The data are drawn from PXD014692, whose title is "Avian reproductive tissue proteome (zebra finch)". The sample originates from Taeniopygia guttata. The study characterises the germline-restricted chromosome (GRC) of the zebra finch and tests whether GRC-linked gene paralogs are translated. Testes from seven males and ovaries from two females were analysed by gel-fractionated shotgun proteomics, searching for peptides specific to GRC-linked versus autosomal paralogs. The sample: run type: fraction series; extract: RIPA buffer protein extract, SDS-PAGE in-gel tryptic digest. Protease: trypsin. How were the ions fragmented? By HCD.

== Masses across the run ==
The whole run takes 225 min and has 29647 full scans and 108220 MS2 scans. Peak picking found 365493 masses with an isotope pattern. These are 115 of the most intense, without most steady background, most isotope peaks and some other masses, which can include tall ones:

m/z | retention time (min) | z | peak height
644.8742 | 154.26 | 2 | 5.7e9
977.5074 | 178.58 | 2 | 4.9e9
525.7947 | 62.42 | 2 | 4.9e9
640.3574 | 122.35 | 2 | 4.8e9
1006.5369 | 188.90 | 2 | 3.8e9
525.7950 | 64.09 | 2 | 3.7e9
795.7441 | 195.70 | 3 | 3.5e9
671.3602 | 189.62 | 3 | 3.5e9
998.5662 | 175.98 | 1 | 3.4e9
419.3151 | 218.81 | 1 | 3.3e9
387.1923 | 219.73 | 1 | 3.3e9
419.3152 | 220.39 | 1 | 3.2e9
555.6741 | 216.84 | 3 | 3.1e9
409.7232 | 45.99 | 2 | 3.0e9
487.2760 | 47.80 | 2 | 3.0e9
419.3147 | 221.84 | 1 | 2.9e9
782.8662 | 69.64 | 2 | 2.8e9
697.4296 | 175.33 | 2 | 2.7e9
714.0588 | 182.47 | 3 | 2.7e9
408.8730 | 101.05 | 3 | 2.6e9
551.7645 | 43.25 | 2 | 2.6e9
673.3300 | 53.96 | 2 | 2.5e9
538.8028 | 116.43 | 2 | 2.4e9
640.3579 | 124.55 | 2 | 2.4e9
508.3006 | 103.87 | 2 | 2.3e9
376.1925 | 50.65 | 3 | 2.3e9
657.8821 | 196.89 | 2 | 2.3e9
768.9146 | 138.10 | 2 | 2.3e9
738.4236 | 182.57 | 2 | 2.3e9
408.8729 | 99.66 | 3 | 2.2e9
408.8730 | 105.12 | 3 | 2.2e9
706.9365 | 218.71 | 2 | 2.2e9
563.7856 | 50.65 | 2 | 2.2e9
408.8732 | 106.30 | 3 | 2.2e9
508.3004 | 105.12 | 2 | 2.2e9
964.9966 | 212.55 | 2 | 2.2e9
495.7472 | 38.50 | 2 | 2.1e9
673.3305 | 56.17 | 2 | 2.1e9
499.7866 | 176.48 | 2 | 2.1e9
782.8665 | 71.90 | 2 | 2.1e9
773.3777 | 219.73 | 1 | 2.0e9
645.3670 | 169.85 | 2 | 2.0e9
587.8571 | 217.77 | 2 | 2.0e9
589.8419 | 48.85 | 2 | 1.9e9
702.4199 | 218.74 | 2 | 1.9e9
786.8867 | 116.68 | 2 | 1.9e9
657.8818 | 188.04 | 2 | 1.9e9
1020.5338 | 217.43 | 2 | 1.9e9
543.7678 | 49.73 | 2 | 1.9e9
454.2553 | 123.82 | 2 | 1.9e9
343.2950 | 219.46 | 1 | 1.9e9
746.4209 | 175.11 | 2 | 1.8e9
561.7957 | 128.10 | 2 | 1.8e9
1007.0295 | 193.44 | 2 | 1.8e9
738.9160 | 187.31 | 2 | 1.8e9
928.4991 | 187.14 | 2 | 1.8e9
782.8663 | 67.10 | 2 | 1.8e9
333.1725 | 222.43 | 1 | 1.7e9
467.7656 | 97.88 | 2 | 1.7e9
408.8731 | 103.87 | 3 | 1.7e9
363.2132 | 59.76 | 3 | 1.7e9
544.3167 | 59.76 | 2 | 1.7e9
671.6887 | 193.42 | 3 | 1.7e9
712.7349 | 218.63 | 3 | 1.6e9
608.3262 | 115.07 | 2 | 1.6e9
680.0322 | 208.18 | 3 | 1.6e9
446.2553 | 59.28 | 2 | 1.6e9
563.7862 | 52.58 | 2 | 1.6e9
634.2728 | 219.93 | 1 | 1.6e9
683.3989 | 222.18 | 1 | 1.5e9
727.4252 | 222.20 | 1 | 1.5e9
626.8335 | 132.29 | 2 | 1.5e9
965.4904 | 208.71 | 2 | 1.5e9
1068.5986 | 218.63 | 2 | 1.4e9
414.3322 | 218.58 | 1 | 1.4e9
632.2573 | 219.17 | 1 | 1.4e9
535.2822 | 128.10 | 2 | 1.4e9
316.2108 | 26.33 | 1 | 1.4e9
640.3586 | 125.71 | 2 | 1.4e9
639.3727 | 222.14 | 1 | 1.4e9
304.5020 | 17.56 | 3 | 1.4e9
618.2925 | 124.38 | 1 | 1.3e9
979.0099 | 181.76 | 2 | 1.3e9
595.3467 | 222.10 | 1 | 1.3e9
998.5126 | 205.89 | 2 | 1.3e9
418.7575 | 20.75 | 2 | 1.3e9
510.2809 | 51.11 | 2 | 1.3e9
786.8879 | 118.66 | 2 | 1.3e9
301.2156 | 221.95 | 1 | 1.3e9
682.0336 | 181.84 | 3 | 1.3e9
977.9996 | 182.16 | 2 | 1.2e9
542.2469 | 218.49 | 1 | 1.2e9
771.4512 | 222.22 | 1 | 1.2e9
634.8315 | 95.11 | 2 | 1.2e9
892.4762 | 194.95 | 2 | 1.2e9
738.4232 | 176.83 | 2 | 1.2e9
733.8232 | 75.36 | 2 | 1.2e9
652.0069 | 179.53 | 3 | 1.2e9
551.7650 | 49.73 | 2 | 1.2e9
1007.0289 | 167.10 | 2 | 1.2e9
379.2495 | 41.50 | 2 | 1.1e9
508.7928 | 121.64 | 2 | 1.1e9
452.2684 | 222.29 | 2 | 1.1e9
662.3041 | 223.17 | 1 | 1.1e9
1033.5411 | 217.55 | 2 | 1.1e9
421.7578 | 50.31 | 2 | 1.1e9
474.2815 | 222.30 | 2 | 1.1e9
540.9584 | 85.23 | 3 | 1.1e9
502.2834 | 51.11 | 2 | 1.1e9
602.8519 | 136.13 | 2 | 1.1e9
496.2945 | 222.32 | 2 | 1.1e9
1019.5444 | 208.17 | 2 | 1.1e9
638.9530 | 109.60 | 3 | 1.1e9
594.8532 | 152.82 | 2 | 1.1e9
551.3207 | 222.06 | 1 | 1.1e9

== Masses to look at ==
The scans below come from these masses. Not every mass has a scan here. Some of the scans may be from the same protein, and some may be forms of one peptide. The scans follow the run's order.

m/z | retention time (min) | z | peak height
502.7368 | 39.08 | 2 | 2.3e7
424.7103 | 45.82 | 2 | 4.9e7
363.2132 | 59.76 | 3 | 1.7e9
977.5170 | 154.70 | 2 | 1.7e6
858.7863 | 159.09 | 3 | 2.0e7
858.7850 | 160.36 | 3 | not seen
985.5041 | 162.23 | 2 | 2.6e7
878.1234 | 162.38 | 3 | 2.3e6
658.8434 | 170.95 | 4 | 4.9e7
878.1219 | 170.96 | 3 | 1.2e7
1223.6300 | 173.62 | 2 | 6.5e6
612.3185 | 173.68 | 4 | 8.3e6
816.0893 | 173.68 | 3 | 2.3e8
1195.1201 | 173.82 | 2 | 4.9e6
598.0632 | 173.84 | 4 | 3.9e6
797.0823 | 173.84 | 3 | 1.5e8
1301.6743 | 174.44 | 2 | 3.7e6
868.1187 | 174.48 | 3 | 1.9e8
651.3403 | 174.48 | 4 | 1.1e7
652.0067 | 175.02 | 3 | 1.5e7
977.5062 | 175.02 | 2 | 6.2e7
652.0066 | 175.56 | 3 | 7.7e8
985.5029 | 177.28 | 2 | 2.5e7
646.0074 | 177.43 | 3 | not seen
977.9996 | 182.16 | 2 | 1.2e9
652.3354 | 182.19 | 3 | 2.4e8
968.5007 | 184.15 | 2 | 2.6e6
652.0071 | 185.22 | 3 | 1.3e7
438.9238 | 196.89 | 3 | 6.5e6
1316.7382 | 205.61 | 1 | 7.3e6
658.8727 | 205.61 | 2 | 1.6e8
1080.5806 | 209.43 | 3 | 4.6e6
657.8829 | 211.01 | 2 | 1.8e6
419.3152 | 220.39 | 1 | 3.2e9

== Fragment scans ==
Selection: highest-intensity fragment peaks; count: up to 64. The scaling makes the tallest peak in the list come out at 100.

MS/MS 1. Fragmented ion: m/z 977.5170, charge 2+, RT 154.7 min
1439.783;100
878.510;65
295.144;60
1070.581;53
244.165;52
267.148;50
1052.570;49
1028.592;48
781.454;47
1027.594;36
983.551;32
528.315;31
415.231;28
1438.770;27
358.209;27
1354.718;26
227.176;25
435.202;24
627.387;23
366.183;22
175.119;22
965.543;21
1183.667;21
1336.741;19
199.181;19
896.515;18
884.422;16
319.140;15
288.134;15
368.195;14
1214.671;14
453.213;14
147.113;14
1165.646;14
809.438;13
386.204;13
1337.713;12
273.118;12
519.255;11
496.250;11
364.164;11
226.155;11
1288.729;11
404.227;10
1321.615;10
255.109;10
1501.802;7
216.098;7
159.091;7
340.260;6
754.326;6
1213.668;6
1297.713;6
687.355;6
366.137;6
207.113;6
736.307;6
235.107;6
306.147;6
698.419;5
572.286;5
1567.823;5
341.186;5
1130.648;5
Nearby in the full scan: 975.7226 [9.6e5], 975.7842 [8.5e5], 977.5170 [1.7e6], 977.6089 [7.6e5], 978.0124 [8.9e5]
Peak annotations: 147.113 -> y1, 244.165 -> y2, 358.209 -> y3, 415.231 -> y4, 528.315 -> y5, 627.387 -> y6, 698.419 -> y7, 896.515 -> y9, 983.551 -> y10, 1070.581 -> y11, 1183.667 -> y12, 1297.713 -> y13, 1354.718 -> y14, 1501.802 -> y15, 295.144 -> b2, 366.183 -> b3, 453.213 -> b4, 884.422 -> b8, 226.155 -> y2-18, 341.186 -> y3-17, 781.454 -> y8-18, 878.510 -> y9-18, 965.543 -> y10-18, 1052.570 -> y11-18, 1165.646 -> y12-18, 1337.713 -> y14-17, 435.202 -> b4-18, 754.326 -> b7-17, 267.148 -> a2, 207.113 -> internal SF-28, 235.107 -> internal SF, 288.134 -> internal FAS-18, 306.147 -> internal FAS, 319.140 -> internal FGN
Putative IDs:
- FFASFGNLSSPTAVLGNPK (90%)
From: Hemoglobin subunit beta (B5G106) (or a close relative)

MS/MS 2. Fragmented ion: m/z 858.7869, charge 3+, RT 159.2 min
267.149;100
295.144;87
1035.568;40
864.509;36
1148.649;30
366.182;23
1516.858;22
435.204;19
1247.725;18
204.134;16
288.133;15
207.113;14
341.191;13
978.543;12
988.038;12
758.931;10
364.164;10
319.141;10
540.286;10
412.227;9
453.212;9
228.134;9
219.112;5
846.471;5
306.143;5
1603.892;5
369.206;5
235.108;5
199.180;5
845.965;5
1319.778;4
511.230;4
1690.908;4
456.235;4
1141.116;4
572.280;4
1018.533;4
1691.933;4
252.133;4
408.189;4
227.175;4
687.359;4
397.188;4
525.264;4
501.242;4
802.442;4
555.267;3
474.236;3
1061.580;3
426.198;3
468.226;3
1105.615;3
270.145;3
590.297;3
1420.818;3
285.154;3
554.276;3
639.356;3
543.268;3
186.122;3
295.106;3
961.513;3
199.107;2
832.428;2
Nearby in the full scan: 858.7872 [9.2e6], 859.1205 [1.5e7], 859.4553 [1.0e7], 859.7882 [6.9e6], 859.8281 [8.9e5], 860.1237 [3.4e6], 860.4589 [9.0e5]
Relative to scan 1, the neutral mass is about 620.32 Da heavier. The peaks in common include scan 1's b2, b3 and b4. Moved by the same mass: scan 1's y3 to 978.543 (y9 here), y4 to 1035.568 (y10 here), y5 to 1148.649 (y11 here), y6 to 1247.725 (y12 here), y9 to 1516.858 (y15 here).
Peak annotations: 204.134 -> y2, 341.191 -> y3, 412.227 -> y4, 540.286 -> y5, 639.356 -> y6, 864.509 -> y8, 978.543 -> y9, 1035.568 -> y10, 1148.649 -> y11, 1247.725 -> y12, 1516.858 -> y15, 758.931 -> y15^2, 1603.892 -> y16, 802.442 -> y16^2, 1690.908 -> y17, 845.965 -> y17^2, 988.038 -> y20^2, 1061.580 -> y21^2, 295.144 -> b2, 366.182 -> b3, 453.212 -> b4, 186.122 -> y2-18, 961.513 -> y9-17, 1018.533 -> y10-17, 435.204 -> b4-18, 267.149 -> a2, 199.107 -> internal PT, 207.113 -> internal SF-28, 219.112 -> internal FA, 228.134 -> internal NL, 235.108 -> internal SF, 252.133 -> internal PTA-18, 270.145 -> internal PTA, 285.154 -> internal GNL, 288.133 -> internal FAS-18, 306.143 -> internal FAS, 319.141 -> internal FGN, 846.471 -> y17^2 iso1
Putative IDs:
- FFASFGNLSSPTAVLGNPKVQAHGK (99%)
From: Hemoglobin subunit beta (B5G106) (or a close relative)

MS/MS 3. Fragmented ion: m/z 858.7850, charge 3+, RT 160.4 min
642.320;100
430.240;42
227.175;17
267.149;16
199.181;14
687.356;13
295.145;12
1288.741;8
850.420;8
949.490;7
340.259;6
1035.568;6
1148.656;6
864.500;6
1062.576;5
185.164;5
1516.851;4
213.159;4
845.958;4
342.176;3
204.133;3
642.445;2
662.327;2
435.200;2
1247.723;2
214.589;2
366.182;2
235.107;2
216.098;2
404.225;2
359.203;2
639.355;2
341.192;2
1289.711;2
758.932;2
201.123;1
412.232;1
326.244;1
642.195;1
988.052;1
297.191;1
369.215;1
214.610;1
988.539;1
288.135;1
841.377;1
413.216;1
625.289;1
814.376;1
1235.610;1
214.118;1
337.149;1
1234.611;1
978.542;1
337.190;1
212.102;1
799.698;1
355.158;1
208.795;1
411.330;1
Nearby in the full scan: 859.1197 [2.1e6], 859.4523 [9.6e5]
The same precursor as scan 2. Recurring here: scan 2's y9, y10, y11, y12, y15, y15^2, y17^2 and y20^2.
Peak annotations: 204.133 -> y2, 341.192 -> y3, 412.232 -> y4, 639.355 -> y6, 864.500 -> y8, 978.542 -> y9, 1035.568 -> y10, 1148.656 -> y11, 1247.723 -> y12, 1516.851 -> y15, 758.932 -> y15^2, 845.958 -> y17^2, 988.052 -> y20^2, 295.145 -> b2, 366.182 -> b3, 435.200 -> b4-18, 267.149 -> a2, 369.215 -> internal PTAV
Putative IDs:
- FFASFGNLSSPTAVLGNPKVQAHGK (99%)
From: Hemoglobin subunit beta (B5G106) (or a close relative)

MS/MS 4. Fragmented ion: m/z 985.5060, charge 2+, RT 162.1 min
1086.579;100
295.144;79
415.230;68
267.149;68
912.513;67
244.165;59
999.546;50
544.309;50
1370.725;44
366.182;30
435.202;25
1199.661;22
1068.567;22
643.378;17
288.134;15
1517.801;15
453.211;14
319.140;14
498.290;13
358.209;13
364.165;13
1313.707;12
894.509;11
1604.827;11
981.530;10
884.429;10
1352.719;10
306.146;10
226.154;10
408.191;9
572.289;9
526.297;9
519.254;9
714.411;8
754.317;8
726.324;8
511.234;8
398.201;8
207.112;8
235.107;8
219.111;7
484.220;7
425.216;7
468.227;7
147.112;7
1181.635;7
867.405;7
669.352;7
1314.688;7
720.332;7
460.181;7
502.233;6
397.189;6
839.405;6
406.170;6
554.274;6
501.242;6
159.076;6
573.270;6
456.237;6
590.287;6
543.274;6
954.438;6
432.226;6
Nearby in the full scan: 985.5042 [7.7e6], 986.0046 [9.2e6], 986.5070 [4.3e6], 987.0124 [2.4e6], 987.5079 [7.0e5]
Peak annotations: -
Putative IDs: no confident match

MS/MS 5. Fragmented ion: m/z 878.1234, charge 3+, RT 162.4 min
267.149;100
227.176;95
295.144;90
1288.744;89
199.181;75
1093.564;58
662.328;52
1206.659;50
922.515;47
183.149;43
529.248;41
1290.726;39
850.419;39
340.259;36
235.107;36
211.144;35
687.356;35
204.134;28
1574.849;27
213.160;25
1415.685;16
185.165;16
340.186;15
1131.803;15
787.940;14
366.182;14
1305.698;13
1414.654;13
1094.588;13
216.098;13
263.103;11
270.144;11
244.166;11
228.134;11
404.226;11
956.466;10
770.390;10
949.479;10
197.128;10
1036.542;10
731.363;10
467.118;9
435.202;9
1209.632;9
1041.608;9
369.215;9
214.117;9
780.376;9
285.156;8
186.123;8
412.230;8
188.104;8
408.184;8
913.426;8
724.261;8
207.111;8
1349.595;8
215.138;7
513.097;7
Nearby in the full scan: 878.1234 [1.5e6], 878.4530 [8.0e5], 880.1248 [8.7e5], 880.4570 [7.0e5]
Peak annotations: 204.134 -> y2, 412.230 -> y4, 922.515 -> y8, 1036.542 -> y9, 1093.564 -> y10, 1206.659 -> y11, 1574.849 -> y15, 787.940 -> y15^2, 295.144 -> b2, 366.182 -> b3, 186.123 -> y2-18, 435.202 -> b4-18, 267.149 -> a2, 270.144 -> internal PTA, 285.156 -> internal GNL, 369.215 -> internal PTAV
Putative IDs:
- FFASFGNLSSPTAVLGNPK(+58.01)VQAHGK (35%)
- something else (65%)
From: Hemoglobin subunit beta (B5G106) (or a close relative), if the peptide is right

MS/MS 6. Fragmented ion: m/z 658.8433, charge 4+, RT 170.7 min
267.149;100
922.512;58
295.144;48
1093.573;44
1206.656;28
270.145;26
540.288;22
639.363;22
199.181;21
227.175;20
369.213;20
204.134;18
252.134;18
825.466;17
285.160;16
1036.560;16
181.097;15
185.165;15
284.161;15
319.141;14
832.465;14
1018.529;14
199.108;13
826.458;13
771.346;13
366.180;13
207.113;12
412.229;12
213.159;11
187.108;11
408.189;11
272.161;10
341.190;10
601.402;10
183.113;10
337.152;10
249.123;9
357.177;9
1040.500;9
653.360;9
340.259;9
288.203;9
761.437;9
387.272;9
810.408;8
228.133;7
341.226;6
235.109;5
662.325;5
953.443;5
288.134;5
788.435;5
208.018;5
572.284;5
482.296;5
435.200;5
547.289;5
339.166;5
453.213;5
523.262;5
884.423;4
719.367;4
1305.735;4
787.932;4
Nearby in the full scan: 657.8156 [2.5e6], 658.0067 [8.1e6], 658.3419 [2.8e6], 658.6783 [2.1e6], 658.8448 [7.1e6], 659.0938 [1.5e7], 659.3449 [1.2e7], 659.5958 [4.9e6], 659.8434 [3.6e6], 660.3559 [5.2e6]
Relative to scan 2, this peptide measures about 58.01 Da heavier. Shared peaks include scan 2's b2, b3, b4, y2, y3, y4, y5 and y6. Moved by the same mass: scan 2's y8 to 922.512, y9 to 1036.560, y10 to 1093.573, y11 to 1206.656, y12 to 1305.735.
Peak annotations: 204.134 -> y2, 341.190 -> y3, 412.229 -> y4, 540.288 -> y5, 639.363 -> y6, 825.466 -> y7, 922.512 -> y8, 1036.560 -> y9, 1093.573 -> y10, 547.289 -> y10^2, 1206.656 -> y11, 1305.735 -> y12, 653.360 -> y12^2, 787.932 -> y15^2, 295.144 -> b2, 366.180 -> b3, 453.213 -> b4, 771.346 -> b7, 884.423 -> b8, 810.408 -> b23^3, 187.108 -> y2-17, 523.262 -> y5-17, 435.200 -> b4-18, 953.443 -> b9-18, 267.149 -> a2, 181.097 -> internal PT-18, 185.165 -> internal VL-28, 199.108 -> internal PT, 207.113 -> internal SF-28, 213.159 -> internal VL, 228.133 -> internal NL, 235.109 -> internal SF, 252.134 -> internal PTA-18, 270.145 -> internal PTA, 272.161 -> internal TAV, 284.161 -> internal PK(+58.01), 319.141 -> internal FGN, 357.177 -> internal SPTA, 369.213 -> internal PTAV, 482.296 -> internal PTAVL, 788.435 -> y15^2 iso1
Putative IDs:
- FFASFGNLSSPTAVLGNPK(+58.01)VQAHGK (75%)
- something else (25%)
From: Hemoglobin subunit beta (B5G106) (or a close relative), if the peptide is right

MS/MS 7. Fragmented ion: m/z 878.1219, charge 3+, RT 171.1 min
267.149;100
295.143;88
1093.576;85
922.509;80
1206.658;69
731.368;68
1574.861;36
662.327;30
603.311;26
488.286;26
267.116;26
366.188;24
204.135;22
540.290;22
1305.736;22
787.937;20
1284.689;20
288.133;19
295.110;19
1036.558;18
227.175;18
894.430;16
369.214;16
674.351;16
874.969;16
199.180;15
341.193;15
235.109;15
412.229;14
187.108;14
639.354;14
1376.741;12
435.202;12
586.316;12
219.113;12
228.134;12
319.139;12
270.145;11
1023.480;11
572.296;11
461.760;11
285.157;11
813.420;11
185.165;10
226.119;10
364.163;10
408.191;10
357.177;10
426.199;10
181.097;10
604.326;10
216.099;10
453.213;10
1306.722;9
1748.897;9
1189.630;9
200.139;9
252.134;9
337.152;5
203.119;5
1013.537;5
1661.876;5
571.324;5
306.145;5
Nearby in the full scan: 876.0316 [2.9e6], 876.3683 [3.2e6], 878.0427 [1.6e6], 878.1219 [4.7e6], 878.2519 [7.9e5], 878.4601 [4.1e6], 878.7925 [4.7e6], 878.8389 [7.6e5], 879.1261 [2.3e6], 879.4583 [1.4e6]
Against scan 2, the neutral mass is about 58.01 Da heavier. Shared peaks include scan 2's b2, b3, b4, y2, y3, y4, y5 and y6. Shifted by that mass: scan 2's y8 to 922.509, y9 to 1036.558, y10 to 1093.576, y11 to 1206.658, y12 to 1305.736.
Peak annotations: 204.135 -> y2, 341.193 -> y3, 412.229 -> y4, 540.290 -> y5, 639.354 -> y6, 922.509 -> y8, 461.760 -> y8^2, 1036.558 -> y9, 1093.576 -> y10, 1206.658 -> y11, 1305.736 -> y12, 1574.861 -> y15, 787.937 -> y15^2, 1661.876 -> y16, 874.969 -> y17^2, 295.143 -> b2, 366.188 -> b3, 453.213 -> b4, 187.108 -> y2-17, 1189.630 -> y11-17, 435.202 -> b4-18, 267.149 -> a2, 200.139 -> internal NL-28, 219.113 -> internal FA, 228.134 -> internal NL, 235.109 -> internal SF, 252.134 -> internal PTA-18, 270.145 -> internal PTA, 285.157 -> internal GNL, 288.133 -> internal FAS-18, 306.145 -> internal FAS, 319.139 -> internal FGN, 357.177 -> internal SPTA, 369.214 -> internal PTAV
Putative IDs:
- FFASFGNLSSPTAVLGNPK(+58.01)VQAHGK (75%)
- something else (25%)
From: Hemoglobin subunit beta (B5G106) (or a close relative), if the peptide is right

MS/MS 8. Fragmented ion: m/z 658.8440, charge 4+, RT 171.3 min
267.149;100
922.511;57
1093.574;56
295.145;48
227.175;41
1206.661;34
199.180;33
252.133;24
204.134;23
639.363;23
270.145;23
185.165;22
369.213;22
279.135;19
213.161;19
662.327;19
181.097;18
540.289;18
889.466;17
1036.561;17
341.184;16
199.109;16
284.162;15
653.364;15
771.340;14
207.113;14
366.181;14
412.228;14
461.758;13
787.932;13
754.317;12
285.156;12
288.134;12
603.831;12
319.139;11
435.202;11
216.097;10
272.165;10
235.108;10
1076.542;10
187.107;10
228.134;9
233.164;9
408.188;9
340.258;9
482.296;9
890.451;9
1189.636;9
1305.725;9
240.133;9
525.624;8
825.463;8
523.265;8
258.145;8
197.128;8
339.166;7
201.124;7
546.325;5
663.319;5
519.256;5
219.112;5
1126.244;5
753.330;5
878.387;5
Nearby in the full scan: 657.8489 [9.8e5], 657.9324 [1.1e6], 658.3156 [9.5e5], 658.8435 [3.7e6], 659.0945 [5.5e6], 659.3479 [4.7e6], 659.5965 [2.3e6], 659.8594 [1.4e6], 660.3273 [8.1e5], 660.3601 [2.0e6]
Relative to scan 2, the neutral mass is about 58.01 Da heavier. The peaks in common include that scan's b2, b3, y2, y4, y5 and y6. Moved by the same mass: scan 2's y8 to 922.511, y9 to 1036.561, y10 to 1093.574, y11 to 1206.661, y12 to 1305.725.
Peak annotations: 204.134 -> y2, 412.228 -> y4, 540.289 -> y5, 639.363 -> y6, 825.463 -> y7, 922.511 -> y8, 461.758 -> y8^2, 1036.561 -> y9, 1093.574 -> y10, 1206.661 -> y11, 603.831 -> y11^2, 1305.725 -> y12, 653.364 -> y12^2, 787.932 -> y15^2, 525.624 -> y15^3, 295.145 -> b2, 366.181 -> b3, 771.340 -> b7, 187.107 -> y2-17, 523.265 -> y5-17, 1076.542 -> y10-17, 1189.636 -> y11-17, 435.202 -> b4-18, 753.330 -> b7-18, 754.317 -> b7-17, 267.149 -> a2, 181.097 -> internal PT-18, 185.165 -> internal VL-28, 199.109 -> internal PT, 201.124 -> internal LS, 207.113 -> internal SF-28, 213.161 -> internal VL, 219.112 -> internal FA, 228.134 -> internal NL, 235.108 -> internal SF, 252.133 -> internal PTA-18, 270.145 -> internal PTA, 284.162 -> internal PK(+58.01), 285.156 -> internal GNL, 319.139 -> internal FGN, 369.213 -> internal PTAV, 482.296 -> internal PTAVL
Putative IDs:
- FFASFGNLSSPTAVLGNPK(+58.01)VQAHGK (75%)
- something else (25%)
From: Hemoglobin subunit beta (B5G106) (or a close relative), if the peptide is right

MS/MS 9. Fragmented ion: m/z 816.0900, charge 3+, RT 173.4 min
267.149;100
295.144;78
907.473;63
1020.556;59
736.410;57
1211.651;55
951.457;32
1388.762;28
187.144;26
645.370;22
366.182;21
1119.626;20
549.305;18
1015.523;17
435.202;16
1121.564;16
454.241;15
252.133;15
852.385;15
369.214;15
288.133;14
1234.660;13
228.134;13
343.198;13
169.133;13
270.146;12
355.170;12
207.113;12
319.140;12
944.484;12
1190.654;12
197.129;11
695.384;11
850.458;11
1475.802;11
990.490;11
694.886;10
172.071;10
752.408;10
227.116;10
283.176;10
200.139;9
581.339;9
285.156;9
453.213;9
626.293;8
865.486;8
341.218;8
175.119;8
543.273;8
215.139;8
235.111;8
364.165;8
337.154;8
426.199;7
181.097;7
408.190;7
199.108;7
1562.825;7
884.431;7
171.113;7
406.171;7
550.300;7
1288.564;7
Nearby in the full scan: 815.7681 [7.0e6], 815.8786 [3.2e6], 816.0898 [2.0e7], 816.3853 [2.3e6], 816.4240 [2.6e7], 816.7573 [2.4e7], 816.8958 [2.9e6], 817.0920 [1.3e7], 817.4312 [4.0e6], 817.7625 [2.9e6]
Against scan 3, the neutral mass is about 128.08 Da lighter. Shared peaks include scan 3's b2 and b3. Moved by the same mass: scan 3's y8 to 736.410 (y7 here), y9 to 850.458 (y8 here), y10 to 907.473 (y9 here), y11 to 1020.556 (y10 here), y12 to 1119.626 (y11 here).
Peak annotations: 736.410 -> y7, 850.458 -> y8, 907.473 -> y9, 454.241 -> y9^2, 1020.556 -> y10, 1119.626 -> y11, 1190.654 -> y12, 1388.762 -> y14, 694.886 -> y14^2, 1475.802 -> y15, 1562.825 -> y16, 295.144 -> b2, 366.182 -> b3, 453.213 -> b4, 884.431 -> b8, 435.202 -> b4-18, 267.149 -> a2, 171.113 -> internal AV, 172.071 -> internal GN, 181.097 -> internal PT-18, 199.108 -> internal PT, 200.139 -> internal NL-28, 228.134 -> internal NL, 252.133 -> internal PTA-18, 270.146 -> internal PTA, 285.156 -> internal GNL, 319.140 -> internal FGN, 341.218 -> internal AVLG, 369.214 -> internal PTAV, 406.171 -> internal SFGN, 695.384 -> y14^2 iso1
Putative IDs:
- FFASFGNLSSPTAVLGNPKVQAHG (99%)
From: Hemoglobin subunit beta (B5G106) (or a close relative)

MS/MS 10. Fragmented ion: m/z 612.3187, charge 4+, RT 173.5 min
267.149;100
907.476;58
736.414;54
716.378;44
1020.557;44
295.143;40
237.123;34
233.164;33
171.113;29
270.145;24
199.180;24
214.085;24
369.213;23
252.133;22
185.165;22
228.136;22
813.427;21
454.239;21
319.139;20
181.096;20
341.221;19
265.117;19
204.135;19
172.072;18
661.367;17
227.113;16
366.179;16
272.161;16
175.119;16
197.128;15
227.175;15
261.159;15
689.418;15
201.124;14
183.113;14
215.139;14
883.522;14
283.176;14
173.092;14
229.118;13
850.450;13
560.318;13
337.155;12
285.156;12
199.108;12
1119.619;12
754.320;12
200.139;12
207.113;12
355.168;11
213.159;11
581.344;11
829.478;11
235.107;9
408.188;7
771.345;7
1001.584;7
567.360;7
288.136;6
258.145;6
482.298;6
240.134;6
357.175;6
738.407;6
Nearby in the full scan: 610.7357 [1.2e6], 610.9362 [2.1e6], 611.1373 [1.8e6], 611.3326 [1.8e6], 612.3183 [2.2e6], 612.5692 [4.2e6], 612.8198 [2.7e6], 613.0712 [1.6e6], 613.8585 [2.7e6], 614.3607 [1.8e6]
The same neutral mass as scan 9, in a different charge state and at about the same time. The peaks in common include scan 9's b2, b3, y7, y8, y9, y9^2, y10 and y11.
Peak annotations: 736.414 -> y7, 850.450 -> y8, 907.476 -> y9, 454.239 -> y9^2, 1020.557 -> y10, 1119.619 -> y11, 560.318 -> y11^2, 738.407 -> y15^2, 295.143 -> b2, 366.179 -> b3, 771.345 -> b7, 754.320 -> b7-17, 267.149 -> a2, 252.133 -> internal PTA-18, 270.145 -> internal PTA, 272.161 -> internal TAV, 285.156 -> internal GNL, 319.139 -> internal FGN, 357.175 -> internal SPTA, 369.213 -> internal PTAV, 482.298 -> internal PTAVL
Putative IDs:
- FFASFGNLSSPTAVLGNPKVQAHG (90%)
From: Hemoglobin subunit beta (B5G106) (or a close relative)

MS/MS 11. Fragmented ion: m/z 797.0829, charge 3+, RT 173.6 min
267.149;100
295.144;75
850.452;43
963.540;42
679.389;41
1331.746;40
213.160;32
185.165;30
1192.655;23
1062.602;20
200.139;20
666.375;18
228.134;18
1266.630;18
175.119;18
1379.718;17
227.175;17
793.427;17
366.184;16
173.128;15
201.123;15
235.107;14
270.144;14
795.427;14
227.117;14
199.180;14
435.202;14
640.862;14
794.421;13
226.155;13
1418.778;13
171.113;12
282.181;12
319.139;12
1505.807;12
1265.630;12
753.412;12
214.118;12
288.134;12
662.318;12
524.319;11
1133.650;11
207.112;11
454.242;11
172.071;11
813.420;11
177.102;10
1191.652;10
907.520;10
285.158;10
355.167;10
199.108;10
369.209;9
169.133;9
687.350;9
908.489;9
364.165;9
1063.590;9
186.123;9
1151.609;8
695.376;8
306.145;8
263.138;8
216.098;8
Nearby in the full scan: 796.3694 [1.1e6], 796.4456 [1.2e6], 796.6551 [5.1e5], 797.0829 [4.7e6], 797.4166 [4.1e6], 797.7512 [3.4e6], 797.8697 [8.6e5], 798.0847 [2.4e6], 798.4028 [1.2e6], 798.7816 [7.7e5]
Against scan 10, this peptide measures about 57.02 Da lighter. Recurring here: scan 10's b2 and b3. Moved by the same mass: scan 10's y7 to 679.389 (y6 here), y8 to 793.427 (y7 here), y9 to 850.452 (y8 here), y10 to 963.540 (y9 here), y11 to 1062.602 (y10 here).
Peak annotations: 227.117 -> y2, 454.242 -> y4, 679.389 -> y6, 793.427 -> y7, 850.452 -> y8, 963.540 -> y9, 1062.602 -> y10, 1133.650 -> y11, 1331.746 -> y13, 666.375 -> y13^2, 1418.778 -> y14, 1505.807 -> y15, 753.412 -> y15^2, 295.144 -> b2, 366.184 -> b3, 435.202 -> b4-18, 267.149 -> a2, 171.113 -> internal AV, 172.071 -> internal GN, 173.128 -> internal LS-28, 185.165 -> internal VL-28, 199.108 -> internal PT, 200.139 -> internal NL-28, 201.123 -> internal LS, 207.112 -> internal SF-28, 213.160 -> internal VL, 226.155 -> internal PK, 228.134 -> internal NL, 235.107 -> internal SF, 270.144 -> internal PTA, 285.158 -> internal GNL, 288.134 -> internal FAS-18, 306.145 -> internal FAS, 319.139 -> internal FGN, 524.319 -> internal PKVQA
Putative IDs:
- FFASFGNLSSPTAVLGNPKVQAH (99%)
From: Hemoglobin subunit beta (B5G106) (or a close relative)

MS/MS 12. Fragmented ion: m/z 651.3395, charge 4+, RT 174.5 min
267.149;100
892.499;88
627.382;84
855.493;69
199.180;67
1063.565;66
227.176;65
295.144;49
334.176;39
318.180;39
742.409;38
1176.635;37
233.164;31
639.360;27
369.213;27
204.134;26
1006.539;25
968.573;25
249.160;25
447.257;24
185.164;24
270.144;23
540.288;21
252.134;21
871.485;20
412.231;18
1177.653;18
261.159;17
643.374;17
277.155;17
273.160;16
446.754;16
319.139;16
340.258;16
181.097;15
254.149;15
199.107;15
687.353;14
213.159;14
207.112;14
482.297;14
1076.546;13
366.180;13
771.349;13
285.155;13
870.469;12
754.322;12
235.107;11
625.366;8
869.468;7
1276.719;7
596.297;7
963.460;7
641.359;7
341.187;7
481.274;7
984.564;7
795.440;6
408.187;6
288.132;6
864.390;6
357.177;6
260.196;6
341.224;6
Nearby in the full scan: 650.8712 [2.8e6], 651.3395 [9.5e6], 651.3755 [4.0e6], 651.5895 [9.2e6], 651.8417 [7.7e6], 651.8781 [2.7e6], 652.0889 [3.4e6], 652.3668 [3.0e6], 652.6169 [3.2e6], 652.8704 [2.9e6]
Relative to scan 2, the neutral mass is about 27.99 Da heavier. Recurring here: that scan's b2, b3, y2, y3, y4, y5 and y6. Moved by the same mass: scan 2's y8 to 892.499, y9 to 1006.539, y10 to 1063.565, y11 to 1176.635.
Peak annotations: 204.134 -> y2, 341.187 -> y3, 412.231 -> y4, 540.288 -> y5, 639.360 -> y6, 795.440 -> y7, 892.499 -> y8, 446.754 -> y8^2, 1006.539 -> y9, 1063.565 -> y10, 1176.635 -> y11, 295.144 -> b2, 366.180 -> b3, 771.349 -> b7, 754.322 -> b7-17, 267.149 -> a2, 252.134 -> internal PTA-18, 270.144 -> internal PTA, 285.155 -> internal GNL, 319.139 -> internal FGN, 357.177 -> internal SPTA, 369.213 -> internal PTAV, 481.274 -> internal PK(+27.99)VQ, 482.297 -> internal PTAVL
Putative IDs:
- FFASFGNLSSPTAVLGNPK(+27.99)VQAHGK (90%)
From: Hemoglobin subunit beta (B5G106) (or a close relative)

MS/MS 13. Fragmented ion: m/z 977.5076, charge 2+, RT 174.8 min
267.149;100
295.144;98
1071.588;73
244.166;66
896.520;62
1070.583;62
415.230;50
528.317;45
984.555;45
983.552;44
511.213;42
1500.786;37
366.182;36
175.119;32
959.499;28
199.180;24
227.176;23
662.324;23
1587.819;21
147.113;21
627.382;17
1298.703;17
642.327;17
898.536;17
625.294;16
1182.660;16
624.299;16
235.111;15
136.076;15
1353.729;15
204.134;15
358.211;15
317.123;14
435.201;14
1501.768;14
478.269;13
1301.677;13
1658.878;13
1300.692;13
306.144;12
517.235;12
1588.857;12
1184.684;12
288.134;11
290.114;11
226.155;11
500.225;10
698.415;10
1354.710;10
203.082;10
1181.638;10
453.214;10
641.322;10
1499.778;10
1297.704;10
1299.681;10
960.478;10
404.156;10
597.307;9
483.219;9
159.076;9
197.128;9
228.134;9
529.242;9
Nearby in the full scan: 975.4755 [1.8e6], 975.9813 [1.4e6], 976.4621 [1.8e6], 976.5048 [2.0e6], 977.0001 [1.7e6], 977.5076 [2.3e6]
The same precursor as scan 1, but 20 min later. Shared peaks include scan 1's y4, y5, y6, y7, y9, y10, y11 and y13.
Peak annotations: 147.113 -> y1, 244.166 -> y2, 358.211 -> y3, 415.230 -> y4, 528.317 -> y5, 627.382 -> y6, 698.415 -> y7, 896.520 -> y9, 983.552 -> y10, 1070.583 -> y11, 1297.704 -> y13, 295.144 -> b2, 366.182 -> b3, 453.214 -> b4, 226.155 -> y2-18, 435.201 -> b4-18, 267.149 -> a2, 159.076 -> internal AS, 228.134 -> internal NL, 288.134 -> internal FAS-18, 306.144 -> internal FAS, 984.555 -> y10 iso1, 1071.588 -> y11 iso1
Putative IDs:
- FFASFGNLSSPTAVLGNPK (99%)
From: Hemoglobin subunit beta (B5G106) (or a close relative)

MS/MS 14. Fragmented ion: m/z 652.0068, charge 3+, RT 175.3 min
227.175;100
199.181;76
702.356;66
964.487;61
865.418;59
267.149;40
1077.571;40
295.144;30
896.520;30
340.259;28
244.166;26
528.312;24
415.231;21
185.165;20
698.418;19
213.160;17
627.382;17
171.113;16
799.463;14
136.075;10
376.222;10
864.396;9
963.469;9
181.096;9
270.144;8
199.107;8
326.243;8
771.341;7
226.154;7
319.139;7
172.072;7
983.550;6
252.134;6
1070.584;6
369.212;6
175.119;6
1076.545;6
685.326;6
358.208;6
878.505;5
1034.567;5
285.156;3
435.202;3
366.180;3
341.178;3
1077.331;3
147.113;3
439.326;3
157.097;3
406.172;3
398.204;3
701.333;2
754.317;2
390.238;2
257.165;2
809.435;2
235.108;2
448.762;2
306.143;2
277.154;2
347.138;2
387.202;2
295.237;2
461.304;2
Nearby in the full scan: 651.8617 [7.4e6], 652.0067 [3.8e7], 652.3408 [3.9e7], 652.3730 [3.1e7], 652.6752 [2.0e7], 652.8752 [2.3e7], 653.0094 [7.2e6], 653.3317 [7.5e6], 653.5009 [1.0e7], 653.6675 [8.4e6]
The same neutral mass as scan 13, in a different charge state. The peaks in common include that scan's y3, y4, y5, y6, y7, y9, y10 and y11.
Peak annotations: 147.113 -> y1, 244.166 -> y2, 358.208 -> y3, 415.231 -> y4, 528.312 -> y5, 627.382 -> y6, 698.418 -> y7, 799.463 -> y8, 896.520 -> y9, 448.762 -> y9^2, 983.550 -> y10, 1070.584 -> y11, 295.144 -> b2, 366.180 -> b3, 771.341 -> b7, 226.154 -> y2-18, 341.178 -> y3-17, 398.204 -> y4-17, 878.505 -> y9-18, 435.202 -> b4-18, 754.317 -> b7-17, 267.149 -> a2, 252.134 -> internal PTA-18, 270.144 -> internal PTA, 285.156 -> internal GNL, 306.143 -> internal FAS, 319.139 -> internal FGN, 369.212 -> internal PTAV, 406.172 -> internal SFGN
Putative IDs:
- FFASFGNLSSPTAVLGNPK (99%)
From: Hemoglobin subunit beta (B5G106) (or a close relative)

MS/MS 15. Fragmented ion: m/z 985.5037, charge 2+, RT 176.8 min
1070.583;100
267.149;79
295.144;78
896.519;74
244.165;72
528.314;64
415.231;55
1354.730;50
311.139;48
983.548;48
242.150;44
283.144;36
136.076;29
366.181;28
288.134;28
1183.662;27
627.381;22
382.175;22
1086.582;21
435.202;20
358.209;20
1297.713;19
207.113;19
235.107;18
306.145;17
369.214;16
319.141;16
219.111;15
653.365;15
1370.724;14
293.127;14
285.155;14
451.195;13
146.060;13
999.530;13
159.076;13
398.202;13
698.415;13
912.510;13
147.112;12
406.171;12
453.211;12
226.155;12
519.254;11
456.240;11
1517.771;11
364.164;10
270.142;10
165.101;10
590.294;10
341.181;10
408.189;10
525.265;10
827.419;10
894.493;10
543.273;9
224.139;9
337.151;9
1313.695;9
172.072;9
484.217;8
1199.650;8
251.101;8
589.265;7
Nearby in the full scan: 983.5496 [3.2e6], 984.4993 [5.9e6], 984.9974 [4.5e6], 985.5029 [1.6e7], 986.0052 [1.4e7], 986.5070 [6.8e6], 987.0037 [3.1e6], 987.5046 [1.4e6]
Peak annotations: -
Putative IDs: none found

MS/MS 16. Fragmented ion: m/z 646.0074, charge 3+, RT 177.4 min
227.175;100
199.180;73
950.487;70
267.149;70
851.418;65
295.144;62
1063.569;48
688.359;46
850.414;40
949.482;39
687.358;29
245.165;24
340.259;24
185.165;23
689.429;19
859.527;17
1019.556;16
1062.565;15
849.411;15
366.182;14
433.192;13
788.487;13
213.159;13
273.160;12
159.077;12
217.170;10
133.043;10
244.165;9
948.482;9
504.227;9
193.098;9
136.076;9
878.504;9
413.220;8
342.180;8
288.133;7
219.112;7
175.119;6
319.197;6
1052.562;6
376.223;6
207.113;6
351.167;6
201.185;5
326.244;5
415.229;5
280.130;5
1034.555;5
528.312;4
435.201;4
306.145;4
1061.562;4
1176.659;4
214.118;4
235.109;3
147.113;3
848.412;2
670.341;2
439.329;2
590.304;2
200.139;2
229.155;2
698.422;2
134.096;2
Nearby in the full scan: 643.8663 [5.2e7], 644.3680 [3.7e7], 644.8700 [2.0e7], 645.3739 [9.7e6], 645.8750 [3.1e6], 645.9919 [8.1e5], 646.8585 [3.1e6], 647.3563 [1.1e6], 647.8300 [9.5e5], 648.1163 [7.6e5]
Peak annotations: 147.113 -> y1, 244.165 -> y2, 415.229 -> y4, 528.312 -> y5, 698.422 -> y7, 878.504 -> y9, 1052.562 -> y11, 295.144 -> b2, 366.182 -> b3, 1034.555 -> y11-18, 435.201 -> b4-18, 267.149 -> a2
Putative IDs:
- FFASFGNLSSPT(-18.01)AVLGNPK (45%)
- FFASFGNLS(-18.01)SPTAVLGNPK (15%)
- FFASFGNLSS(-18.01)PTAVLGNPK (15%)
- something else (25%)
From: Hemoglobin subunit beta (B5G106) (or a close relative), if the peptide is right

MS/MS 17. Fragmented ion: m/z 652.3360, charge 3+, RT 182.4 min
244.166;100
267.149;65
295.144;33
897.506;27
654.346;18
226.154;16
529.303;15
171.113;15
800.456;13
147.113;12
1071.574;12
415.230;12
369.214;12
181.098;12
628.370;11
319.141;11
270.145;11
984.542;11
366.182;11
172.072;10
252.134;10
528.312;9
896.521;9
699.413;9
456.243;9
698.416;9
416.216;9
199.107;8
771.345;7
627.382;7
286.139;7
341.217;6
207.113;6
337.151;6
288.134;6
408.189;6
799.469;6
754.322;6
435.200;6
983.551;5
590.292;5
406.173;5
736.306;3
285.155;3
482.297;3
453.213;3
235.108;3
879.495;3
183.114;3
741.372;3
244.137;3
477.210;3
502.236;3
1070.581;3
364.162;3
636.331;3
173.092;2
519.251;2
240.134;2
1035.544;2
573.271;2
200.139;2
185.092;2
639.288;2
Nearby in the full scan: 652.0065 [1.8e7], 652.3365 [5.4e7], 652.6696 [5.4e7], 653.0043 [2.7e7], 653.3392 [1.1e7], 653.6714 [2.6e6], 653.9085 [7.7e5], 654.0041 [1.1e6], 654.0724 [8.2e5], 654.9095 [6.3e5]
Relative to scan 1, the neutral mass is about 0.97 Da heavier. The peaks in common include scan 1's b2, b3, b4, y1 and y2.
Peak annotations: 147.113 -> y1, 244.166 -> y2, 416.216 -> y4, 529.303 -> y5, 628.370 -> y6, 699.413 -> y7, 800.456 -> y8, 897.506 -> y9, 984.542 -> y10, 1071.574 -> y11, 295.144 -> b2, 366.182 -> b3, 453.213 -> b4, 771.345 -> b7, 226.154 -> y2-18, 879.495 -> y9-18, 435.200 -> b4-18, 639.288 -> b6-18, 754.322 -> b7-17, 267.149 -> a2, 171.113 -> internal AV, 172.072 -> internal GN, 173.092 -> internal TA, 181.098 -> internal PT-18, 185.092 -> internal SP, 199.107 -> internal PT, 207.113 -> internal SF-28, 235.108 -> internal SF, 252.134 -> internal PTA-18, 270.145 -> internal PTA, 285.155 -> internal GNL, 286.139 -> internal SPT, 319.141 -> internal FGN, 341.217 -> internal AVLG, 369.214 -> internal PTAV, 406.173 -> internal SFGN, 482.297 -> internal PTAVL
Putative IDs:
- FFASFGNLSSPTAVLGN(+0.98)PK (95%)
From: Hemoglobin subunit beta (B5G106) (or a close relative)

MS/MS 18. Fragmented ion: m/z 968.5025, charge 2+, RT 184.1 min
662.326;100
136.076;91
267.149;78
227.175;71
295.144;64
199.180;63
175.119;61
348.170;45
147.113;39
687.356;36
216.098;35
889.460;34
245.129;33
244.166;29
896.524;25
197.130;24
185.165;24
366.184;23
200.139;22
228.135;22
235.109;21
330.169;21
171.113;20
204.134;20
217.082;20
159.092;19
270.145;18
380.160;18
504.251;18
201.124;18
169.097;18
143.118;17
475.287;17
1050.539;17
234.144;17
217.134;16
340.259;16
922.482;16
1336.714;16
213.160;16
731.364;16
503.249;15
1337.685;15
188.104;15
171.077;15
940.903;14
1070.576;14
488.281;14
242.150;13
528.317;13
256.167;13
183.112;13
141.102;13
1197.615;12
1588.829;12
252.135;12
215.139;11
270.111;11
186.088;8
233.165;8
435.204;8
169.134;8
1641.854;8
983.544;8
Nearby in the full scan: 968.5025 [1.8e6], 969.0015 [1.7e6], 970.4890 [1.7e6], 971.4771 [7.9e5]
Peak annotations: -
Putative IDs: unknown

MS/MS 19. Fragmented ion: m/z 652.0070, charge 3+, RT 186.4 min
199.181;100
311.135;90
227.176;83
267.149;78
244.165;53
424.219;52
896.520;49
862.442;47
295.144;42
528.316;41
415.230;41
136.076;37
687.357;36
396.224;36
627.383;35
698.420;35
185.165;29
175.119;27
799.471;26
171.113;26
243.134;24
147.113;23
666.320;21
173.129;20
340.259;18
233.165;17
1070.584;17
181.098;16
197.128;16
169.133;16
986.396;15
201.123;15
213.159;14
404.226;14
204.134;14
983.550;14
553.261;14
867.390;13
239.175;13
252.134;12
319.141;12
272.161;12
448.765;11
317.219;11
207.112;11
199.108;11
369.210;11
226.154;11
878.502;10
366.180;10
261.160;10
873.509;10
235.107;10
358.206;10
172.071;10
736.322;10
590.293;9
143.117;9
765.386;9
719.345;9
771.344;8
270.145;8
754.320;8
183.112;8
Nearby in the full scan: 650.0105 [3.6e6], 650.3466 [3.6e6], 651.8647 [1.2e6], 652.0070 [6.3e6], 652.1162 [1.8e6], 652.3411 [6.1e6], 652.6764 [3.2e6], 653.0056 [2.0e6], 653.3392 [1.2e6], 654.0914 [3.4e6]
Same precursor as scan 14, but 11 min later. The peaks in common include scan 14's y5, y6, y7, y8, y9, y9^2, y10 and y11.
Peak annotations: 147.113 -> y1, 244.165 -> y2, 358.206 -> y3, 415.230 -> y4, 528.316 -> y5, 627.383 -> y6, 698.420 -> y7, 799.471 -> y8, 896.520 -> y9, 448.765 -> y9^2, 983.550 -> y10, 1070.584 -> y11, 295.144 -> b2, 366.180 -> b3, 771.344 -> b7, 226.154 -> y2-18, 878.502 -> y9-18, 754.320 -> b7-17, 267.149 -> a2, 252.134 -> internal PTA-18, 270.145 -> internal PTA, 272.161 -> internal TAV, 319.141 -> internal FGN
Putative IDs:
- FFASFGNLSSPTAVLGNPK (99%)
From: Hemoglobin subunit beta (B5G106) (or a close relative)

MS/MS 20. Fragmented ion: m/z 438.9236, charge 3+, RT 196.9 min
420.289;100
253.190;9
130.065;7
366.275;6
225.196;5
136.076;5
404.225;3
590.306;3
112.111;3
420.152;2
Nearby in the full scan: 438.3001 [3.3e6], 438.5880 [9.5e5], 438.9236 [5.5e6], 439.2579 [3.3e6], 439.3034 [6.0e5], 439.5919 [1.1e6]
Peak annotations: 404.225 -> y3, 590.306 -> y4, 253.190 -> b2, 366.275 -> b3, 112.111 -> a1, 225.196 -> a2, 136.076 -> immonium Y
Putative IDs:
- (+26.02)-LLIVYPWTQR (40%)
- something else (60%)
From: Hemoglobin subunit beta (B5G106) (or a close relative), if the peptide is right

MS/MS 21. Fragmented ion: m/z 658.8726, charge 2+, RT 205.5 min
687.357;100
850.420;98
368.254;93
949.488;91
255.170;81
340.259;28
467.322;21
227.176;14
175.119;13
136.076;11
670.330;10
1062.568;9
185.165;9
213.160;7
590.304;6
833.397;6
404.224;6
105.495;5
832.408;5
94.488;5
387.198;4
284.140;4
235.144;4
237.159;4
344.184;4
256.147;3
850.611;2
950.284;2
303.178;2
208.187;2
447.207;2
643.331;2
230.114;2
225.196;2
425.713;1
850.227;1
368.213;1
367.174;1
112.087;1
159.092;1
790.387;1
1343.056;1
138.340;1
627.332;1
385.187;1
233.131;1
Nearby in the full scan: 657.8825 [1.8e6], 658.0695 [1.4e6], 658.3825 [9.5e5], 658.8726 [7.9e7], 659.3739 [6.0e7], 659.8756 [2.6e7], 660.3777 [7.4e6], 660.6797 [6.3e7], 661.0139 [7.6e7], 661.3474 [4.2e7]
Peak annotations: 175.119 -> y1, 303.178 -> y2, 404.224 -> y3, 590.304 -> y4, 687.357 -> y5, 344.184 -> y5^2, 850.420 -> y6, 425.713 -> y6^2, 949.488 -> y7, 1062.568 -> y8, 255.170 -> b2, 368.254 -> b3, 467.322 -> b4, 387.198 -> y3-17, 670.330 -> y5-17, 832.408 -> y6-18, 833.397 -> y6-17, 237.159 -> b2-18, 227.176 -> a2, 340.259 -> a3, 185.165 -> internal IV-28, 213.160 -> internal IV, 230.114 -> internal TQ, 284.140 -> internal PW, 367.174 -> internal PWT-18, 385.187 -> internal PWT, 112.087 -> immonium R-17, 136.076 -> immonium Y, 159.092 -> immonium W
Putative IDs:
- (+27.99)-LLIVYPWTQR (90%)
From: Hemoglobin subunit beta (B5G106) (or a close relative)

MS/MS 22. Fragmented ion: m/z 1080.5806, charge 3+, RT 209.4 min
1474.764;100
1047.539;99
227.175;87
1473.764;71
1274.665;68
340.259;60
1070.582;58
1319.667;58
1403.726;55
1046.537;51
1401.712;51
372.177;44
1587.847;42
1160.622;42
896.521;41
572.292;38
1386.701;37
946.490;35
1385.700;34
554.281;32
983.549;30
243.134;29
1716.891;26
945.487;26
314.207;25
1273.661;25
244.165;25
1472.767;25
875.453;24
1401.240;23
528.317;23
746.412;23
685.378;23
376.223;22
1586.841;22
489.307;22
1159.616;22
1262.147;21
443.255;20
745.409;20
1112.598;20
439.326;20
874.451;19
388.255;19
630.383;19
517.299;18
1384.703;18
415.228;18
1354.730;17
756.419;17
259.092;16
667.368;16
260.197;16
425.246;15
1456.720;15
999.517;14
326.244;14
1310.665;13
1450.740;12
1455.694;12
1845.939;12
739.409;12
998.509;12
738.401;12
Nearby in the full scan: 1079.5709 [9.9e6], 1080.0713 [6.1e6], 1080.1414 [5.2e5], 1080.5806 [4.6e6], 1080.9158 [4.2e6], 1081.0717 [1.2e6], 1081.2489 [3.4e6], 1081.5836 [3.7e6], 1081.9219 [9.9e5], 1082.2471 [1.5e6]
Peak annotations: 244.165 -> y2, 415.228 -> y4, 528.317 -> y5, 896.521 -> y9, 983.549 -> y10, 1070.582 -> y11, 1354.730 -> y14, 1319.667 -> y24^2, 1450.740 -> y26^2, 227.175 -> b2, 340.259 -> b3, 439.326 -> b4, 1262.147 -> y23-18^2, 1310.665 -> y24-18^2, 326.244 -> internal LIV, 376.223 -> internal IVY, 489.307 -> internal LIVY
Putative IDs:
- LLIVYPW(+15.99)TQRFFASFGNLSSPTAVLGNPK (30%)
- something else (70%)
From: Hemoglobin subunit beta (B5G106) (or a close relative), if the peptide is right

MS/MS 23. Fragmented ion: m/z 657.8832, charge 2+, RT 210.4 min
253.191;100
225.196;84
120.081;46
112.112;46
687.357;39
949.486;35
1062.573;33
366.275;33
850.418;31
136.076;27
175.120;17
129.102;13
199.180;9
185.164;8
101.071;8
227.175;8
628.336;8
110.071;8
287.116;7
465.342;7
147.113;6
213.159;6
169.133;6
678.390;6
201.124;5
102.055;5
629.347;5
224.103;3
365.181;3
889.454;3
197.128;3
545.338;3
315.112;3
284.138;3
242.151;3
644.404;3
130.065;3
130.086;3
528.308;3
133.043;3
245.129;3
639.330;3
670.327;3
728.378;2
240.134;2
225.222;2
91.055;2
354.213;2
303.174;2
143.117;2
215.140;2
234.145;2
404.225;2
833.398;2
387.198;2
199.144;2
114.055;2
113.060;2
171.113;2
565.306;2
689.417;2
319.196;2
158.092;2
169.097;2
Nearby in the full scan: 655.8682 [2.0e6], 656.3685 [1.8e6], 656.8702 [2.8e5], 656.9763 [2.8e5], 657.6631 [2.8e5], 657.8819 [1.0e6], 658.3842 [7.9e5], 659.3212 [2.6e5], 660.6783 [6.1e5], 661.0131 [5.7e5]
Compared with scan 21, this peptide measures about 1.98 Da lighter. The peaks in common include scan 21's y1, y2, y3, y5, y6, y7 and y8. Moved by the same mass: scan 21's b2 to 253.191, b3 to 366.275, b4 to 465.342.
Peak annotations: 175.120 -> y1, 303.174 -> y2, 404.225 -> y3, 687.357 -> y5, 850.418 -> y6, 949.486 -> y7, 1062.573 -> y8, 253.191 -> b2, 366.275 -> b3, 465.342 -> b4, 158.092 -> y1-17, 387.198 -> y3-17, 670.327 -> y5-17, 833.398 -> y6-17, 112.112 -> a1, 225.196 -> a2, 185.164 -> internal IV-28, 199.180 -> internal LI-28, 213.159 -> internal IV, 227.175 -> internal LI, 284.138 -> internal PW, 101.071 -> immonium Q, 136.076 -> immonium Y
Putative IDs:
- (+26.02)-LLIVYPWTQR (85%)
- something else (15%)
From: Hemoglobin subunit beta (B5G106) (or a close relative)

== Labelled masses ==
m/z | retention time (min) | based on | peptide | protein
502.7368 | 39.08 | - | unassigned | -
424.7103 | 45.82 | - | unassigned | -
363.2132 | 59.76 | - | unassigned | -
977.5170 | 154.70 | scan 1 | FFASFGNLSSPTAVLGNPK | Hemoglobin subunit beta (B5G106) (or a close relative)
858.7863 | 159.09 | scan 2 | FFASFGNLSSPTAVLGNPKVQAHGK | Hemoglobin subunit beta (B5G106) (or a close relative)
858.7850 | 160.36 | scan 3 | FFASFGNLSSPTAVLGNPKVQAHGK | Hemoglobin subunit beta (B5G106) (or a close relative)
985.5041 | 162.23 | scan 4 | unassigned | -
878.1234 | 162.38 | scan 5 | FFASFGNLSSPTAVLGNPK(+58.01)VQAHGK (only a guess) | Hemoglobin subunit beta (B5G106) (or a close relative), if the peptide is right
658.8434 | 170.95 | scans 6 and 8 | FFASFGNLSSPTAVLGNPK(+58.01)VQAHGK (uncertain) | Hemoglobin subunit beta (B5G106) (or a close relative), if the peptide is right
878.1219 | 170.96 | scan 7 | FFASFGNLSSPTAVLGNPK(+58.01)VQAHGK (uncertain) | Hemoglobin subunit beta (B5G106) (or a close relative), if the peptide is right
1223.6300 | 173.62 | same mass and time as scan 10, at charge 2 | FFASFGNLSSPTAVLGNPKVQAHG | Hemoglobin subunit beta (B5G106) (or a close relative)
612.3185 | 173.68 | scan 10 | FFASFGNLSSPTAVLGNPKVQAHG | Hemoglobin subunit beta (B5G106) (or a close relative)
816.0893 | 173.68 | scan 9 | FFASFGNLSSPTAVLGNPKVQAHG | Hemoglobin subunit beta (B5G106) (or a close relative)
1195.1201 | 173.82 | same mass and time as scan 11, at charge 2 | FFASFGNLSSPTAVLGNPKVQAH | Hemoglobin subunit beta (B5G106) (or a close relative)
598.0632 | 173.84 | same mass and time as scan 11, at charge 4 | FFASFGNLSSPTAVLGNPKVQAH | Hemoglobin subunit beta (B5G106) (or a close relative)
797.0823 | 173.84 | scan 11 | FFASFGNLSSPTAVLGNPKVQAH | Hemoglobin subunit beta (B5G106) (or a close relative)
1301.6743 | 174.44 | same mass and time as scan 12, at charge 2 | FFASFGNLSSPTAVLGNPK(+27.99)VQAHGK | Hemoglobin subunit beta (B5G106) (or a close relative)
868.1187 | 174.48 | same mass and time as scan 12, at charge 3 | FFASFGNLSSPTAVLGNPK(+27.99)VQAHGK | Hemoglobin subunit beta (B5G106) (or a close relative)
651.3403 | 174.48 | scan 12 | FFASFGNLSSPTAVLGNPK(+27.99)VQAHGK | Hemoglobin subunit beta (B5G106) (or a close relative)
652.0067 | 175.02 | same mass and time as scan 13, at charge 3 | FFASFGNLSSPTAVLGNPK | Hemoglobin subunit beta (B5G106) (or a close relative)
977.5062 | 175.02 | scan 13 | FFASFGNLSSPTAVLGNPK | Hemoglobin subunit beta (B5G106) (or a close relative)
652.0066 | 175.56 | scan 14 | FFASFGNLSSPTAVLGNPK | Hemoglobin subunit beta (B5G106) (or a close relative)
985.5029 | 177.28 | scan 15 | unassigned | -
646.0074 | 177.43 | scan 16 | FFASFGNLSSPT(-18.01)AVLGNPK (only a guess) | Hemoglobin subunit beta (B5G106) (or a close relative), if the peptide is right
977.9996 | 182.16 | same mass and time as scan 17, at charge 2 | FFASFGNLSSPTAVLGN(+0.98)PK | Hemoglobin subunit beta (B5G106) (or a close relative)
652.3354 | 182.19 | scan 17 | FFASFGNLSSPTAVLGN(+0.98)PK | Hemoglobin subunit beta (B5G106) (or a close relative)
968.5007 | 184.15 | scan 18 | unassigned | -
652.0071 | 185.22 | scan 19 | FFASFGNLSSPTAVLGNPK | Hemoglobin subunit beta (B5G106) (or a close relative)
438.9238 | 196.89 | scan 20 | (+26.02)-LLIVYPWTQR (only a guess) | Hemoglobin subunit beta (B5G106) (or a close relative), if the peptide is right
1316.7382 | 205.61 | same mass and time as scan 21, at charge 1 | (+27.99)-LLIVYPWTQR | Hemoglobin subunit beta (B5G106) (or a close relative)
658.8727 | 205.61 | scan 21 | (+27.99)-LLIVYPWTQR | Hemoglobin subunit beta (B5G106) (or a close relative)
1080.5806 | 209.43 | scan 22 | LLIVYPW(+15.99)TQRFFASFGNLSSPTAVLGNPK (only a guess) | Hemoglobin subunit beta (B5G106) (or a close relative), if the peptide is right
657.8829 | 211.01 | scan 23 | (+26.02)-LLIVYPWTQR | Hemoglobin subunit beta (B5G106) (or a close relative)
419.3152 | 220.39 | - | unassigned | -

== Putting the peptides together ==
- Scans 1, 2, 3, 9, 10, 11, 12, 13, 14, 17, 19, 21 and 23: 5 peptides of Hemoglobin subunit beta (B5G106). These scans cover residues 32-66 of its 147 residues. Scans 5, 6, 7, 8, 16, 20 and 22 may belong here too.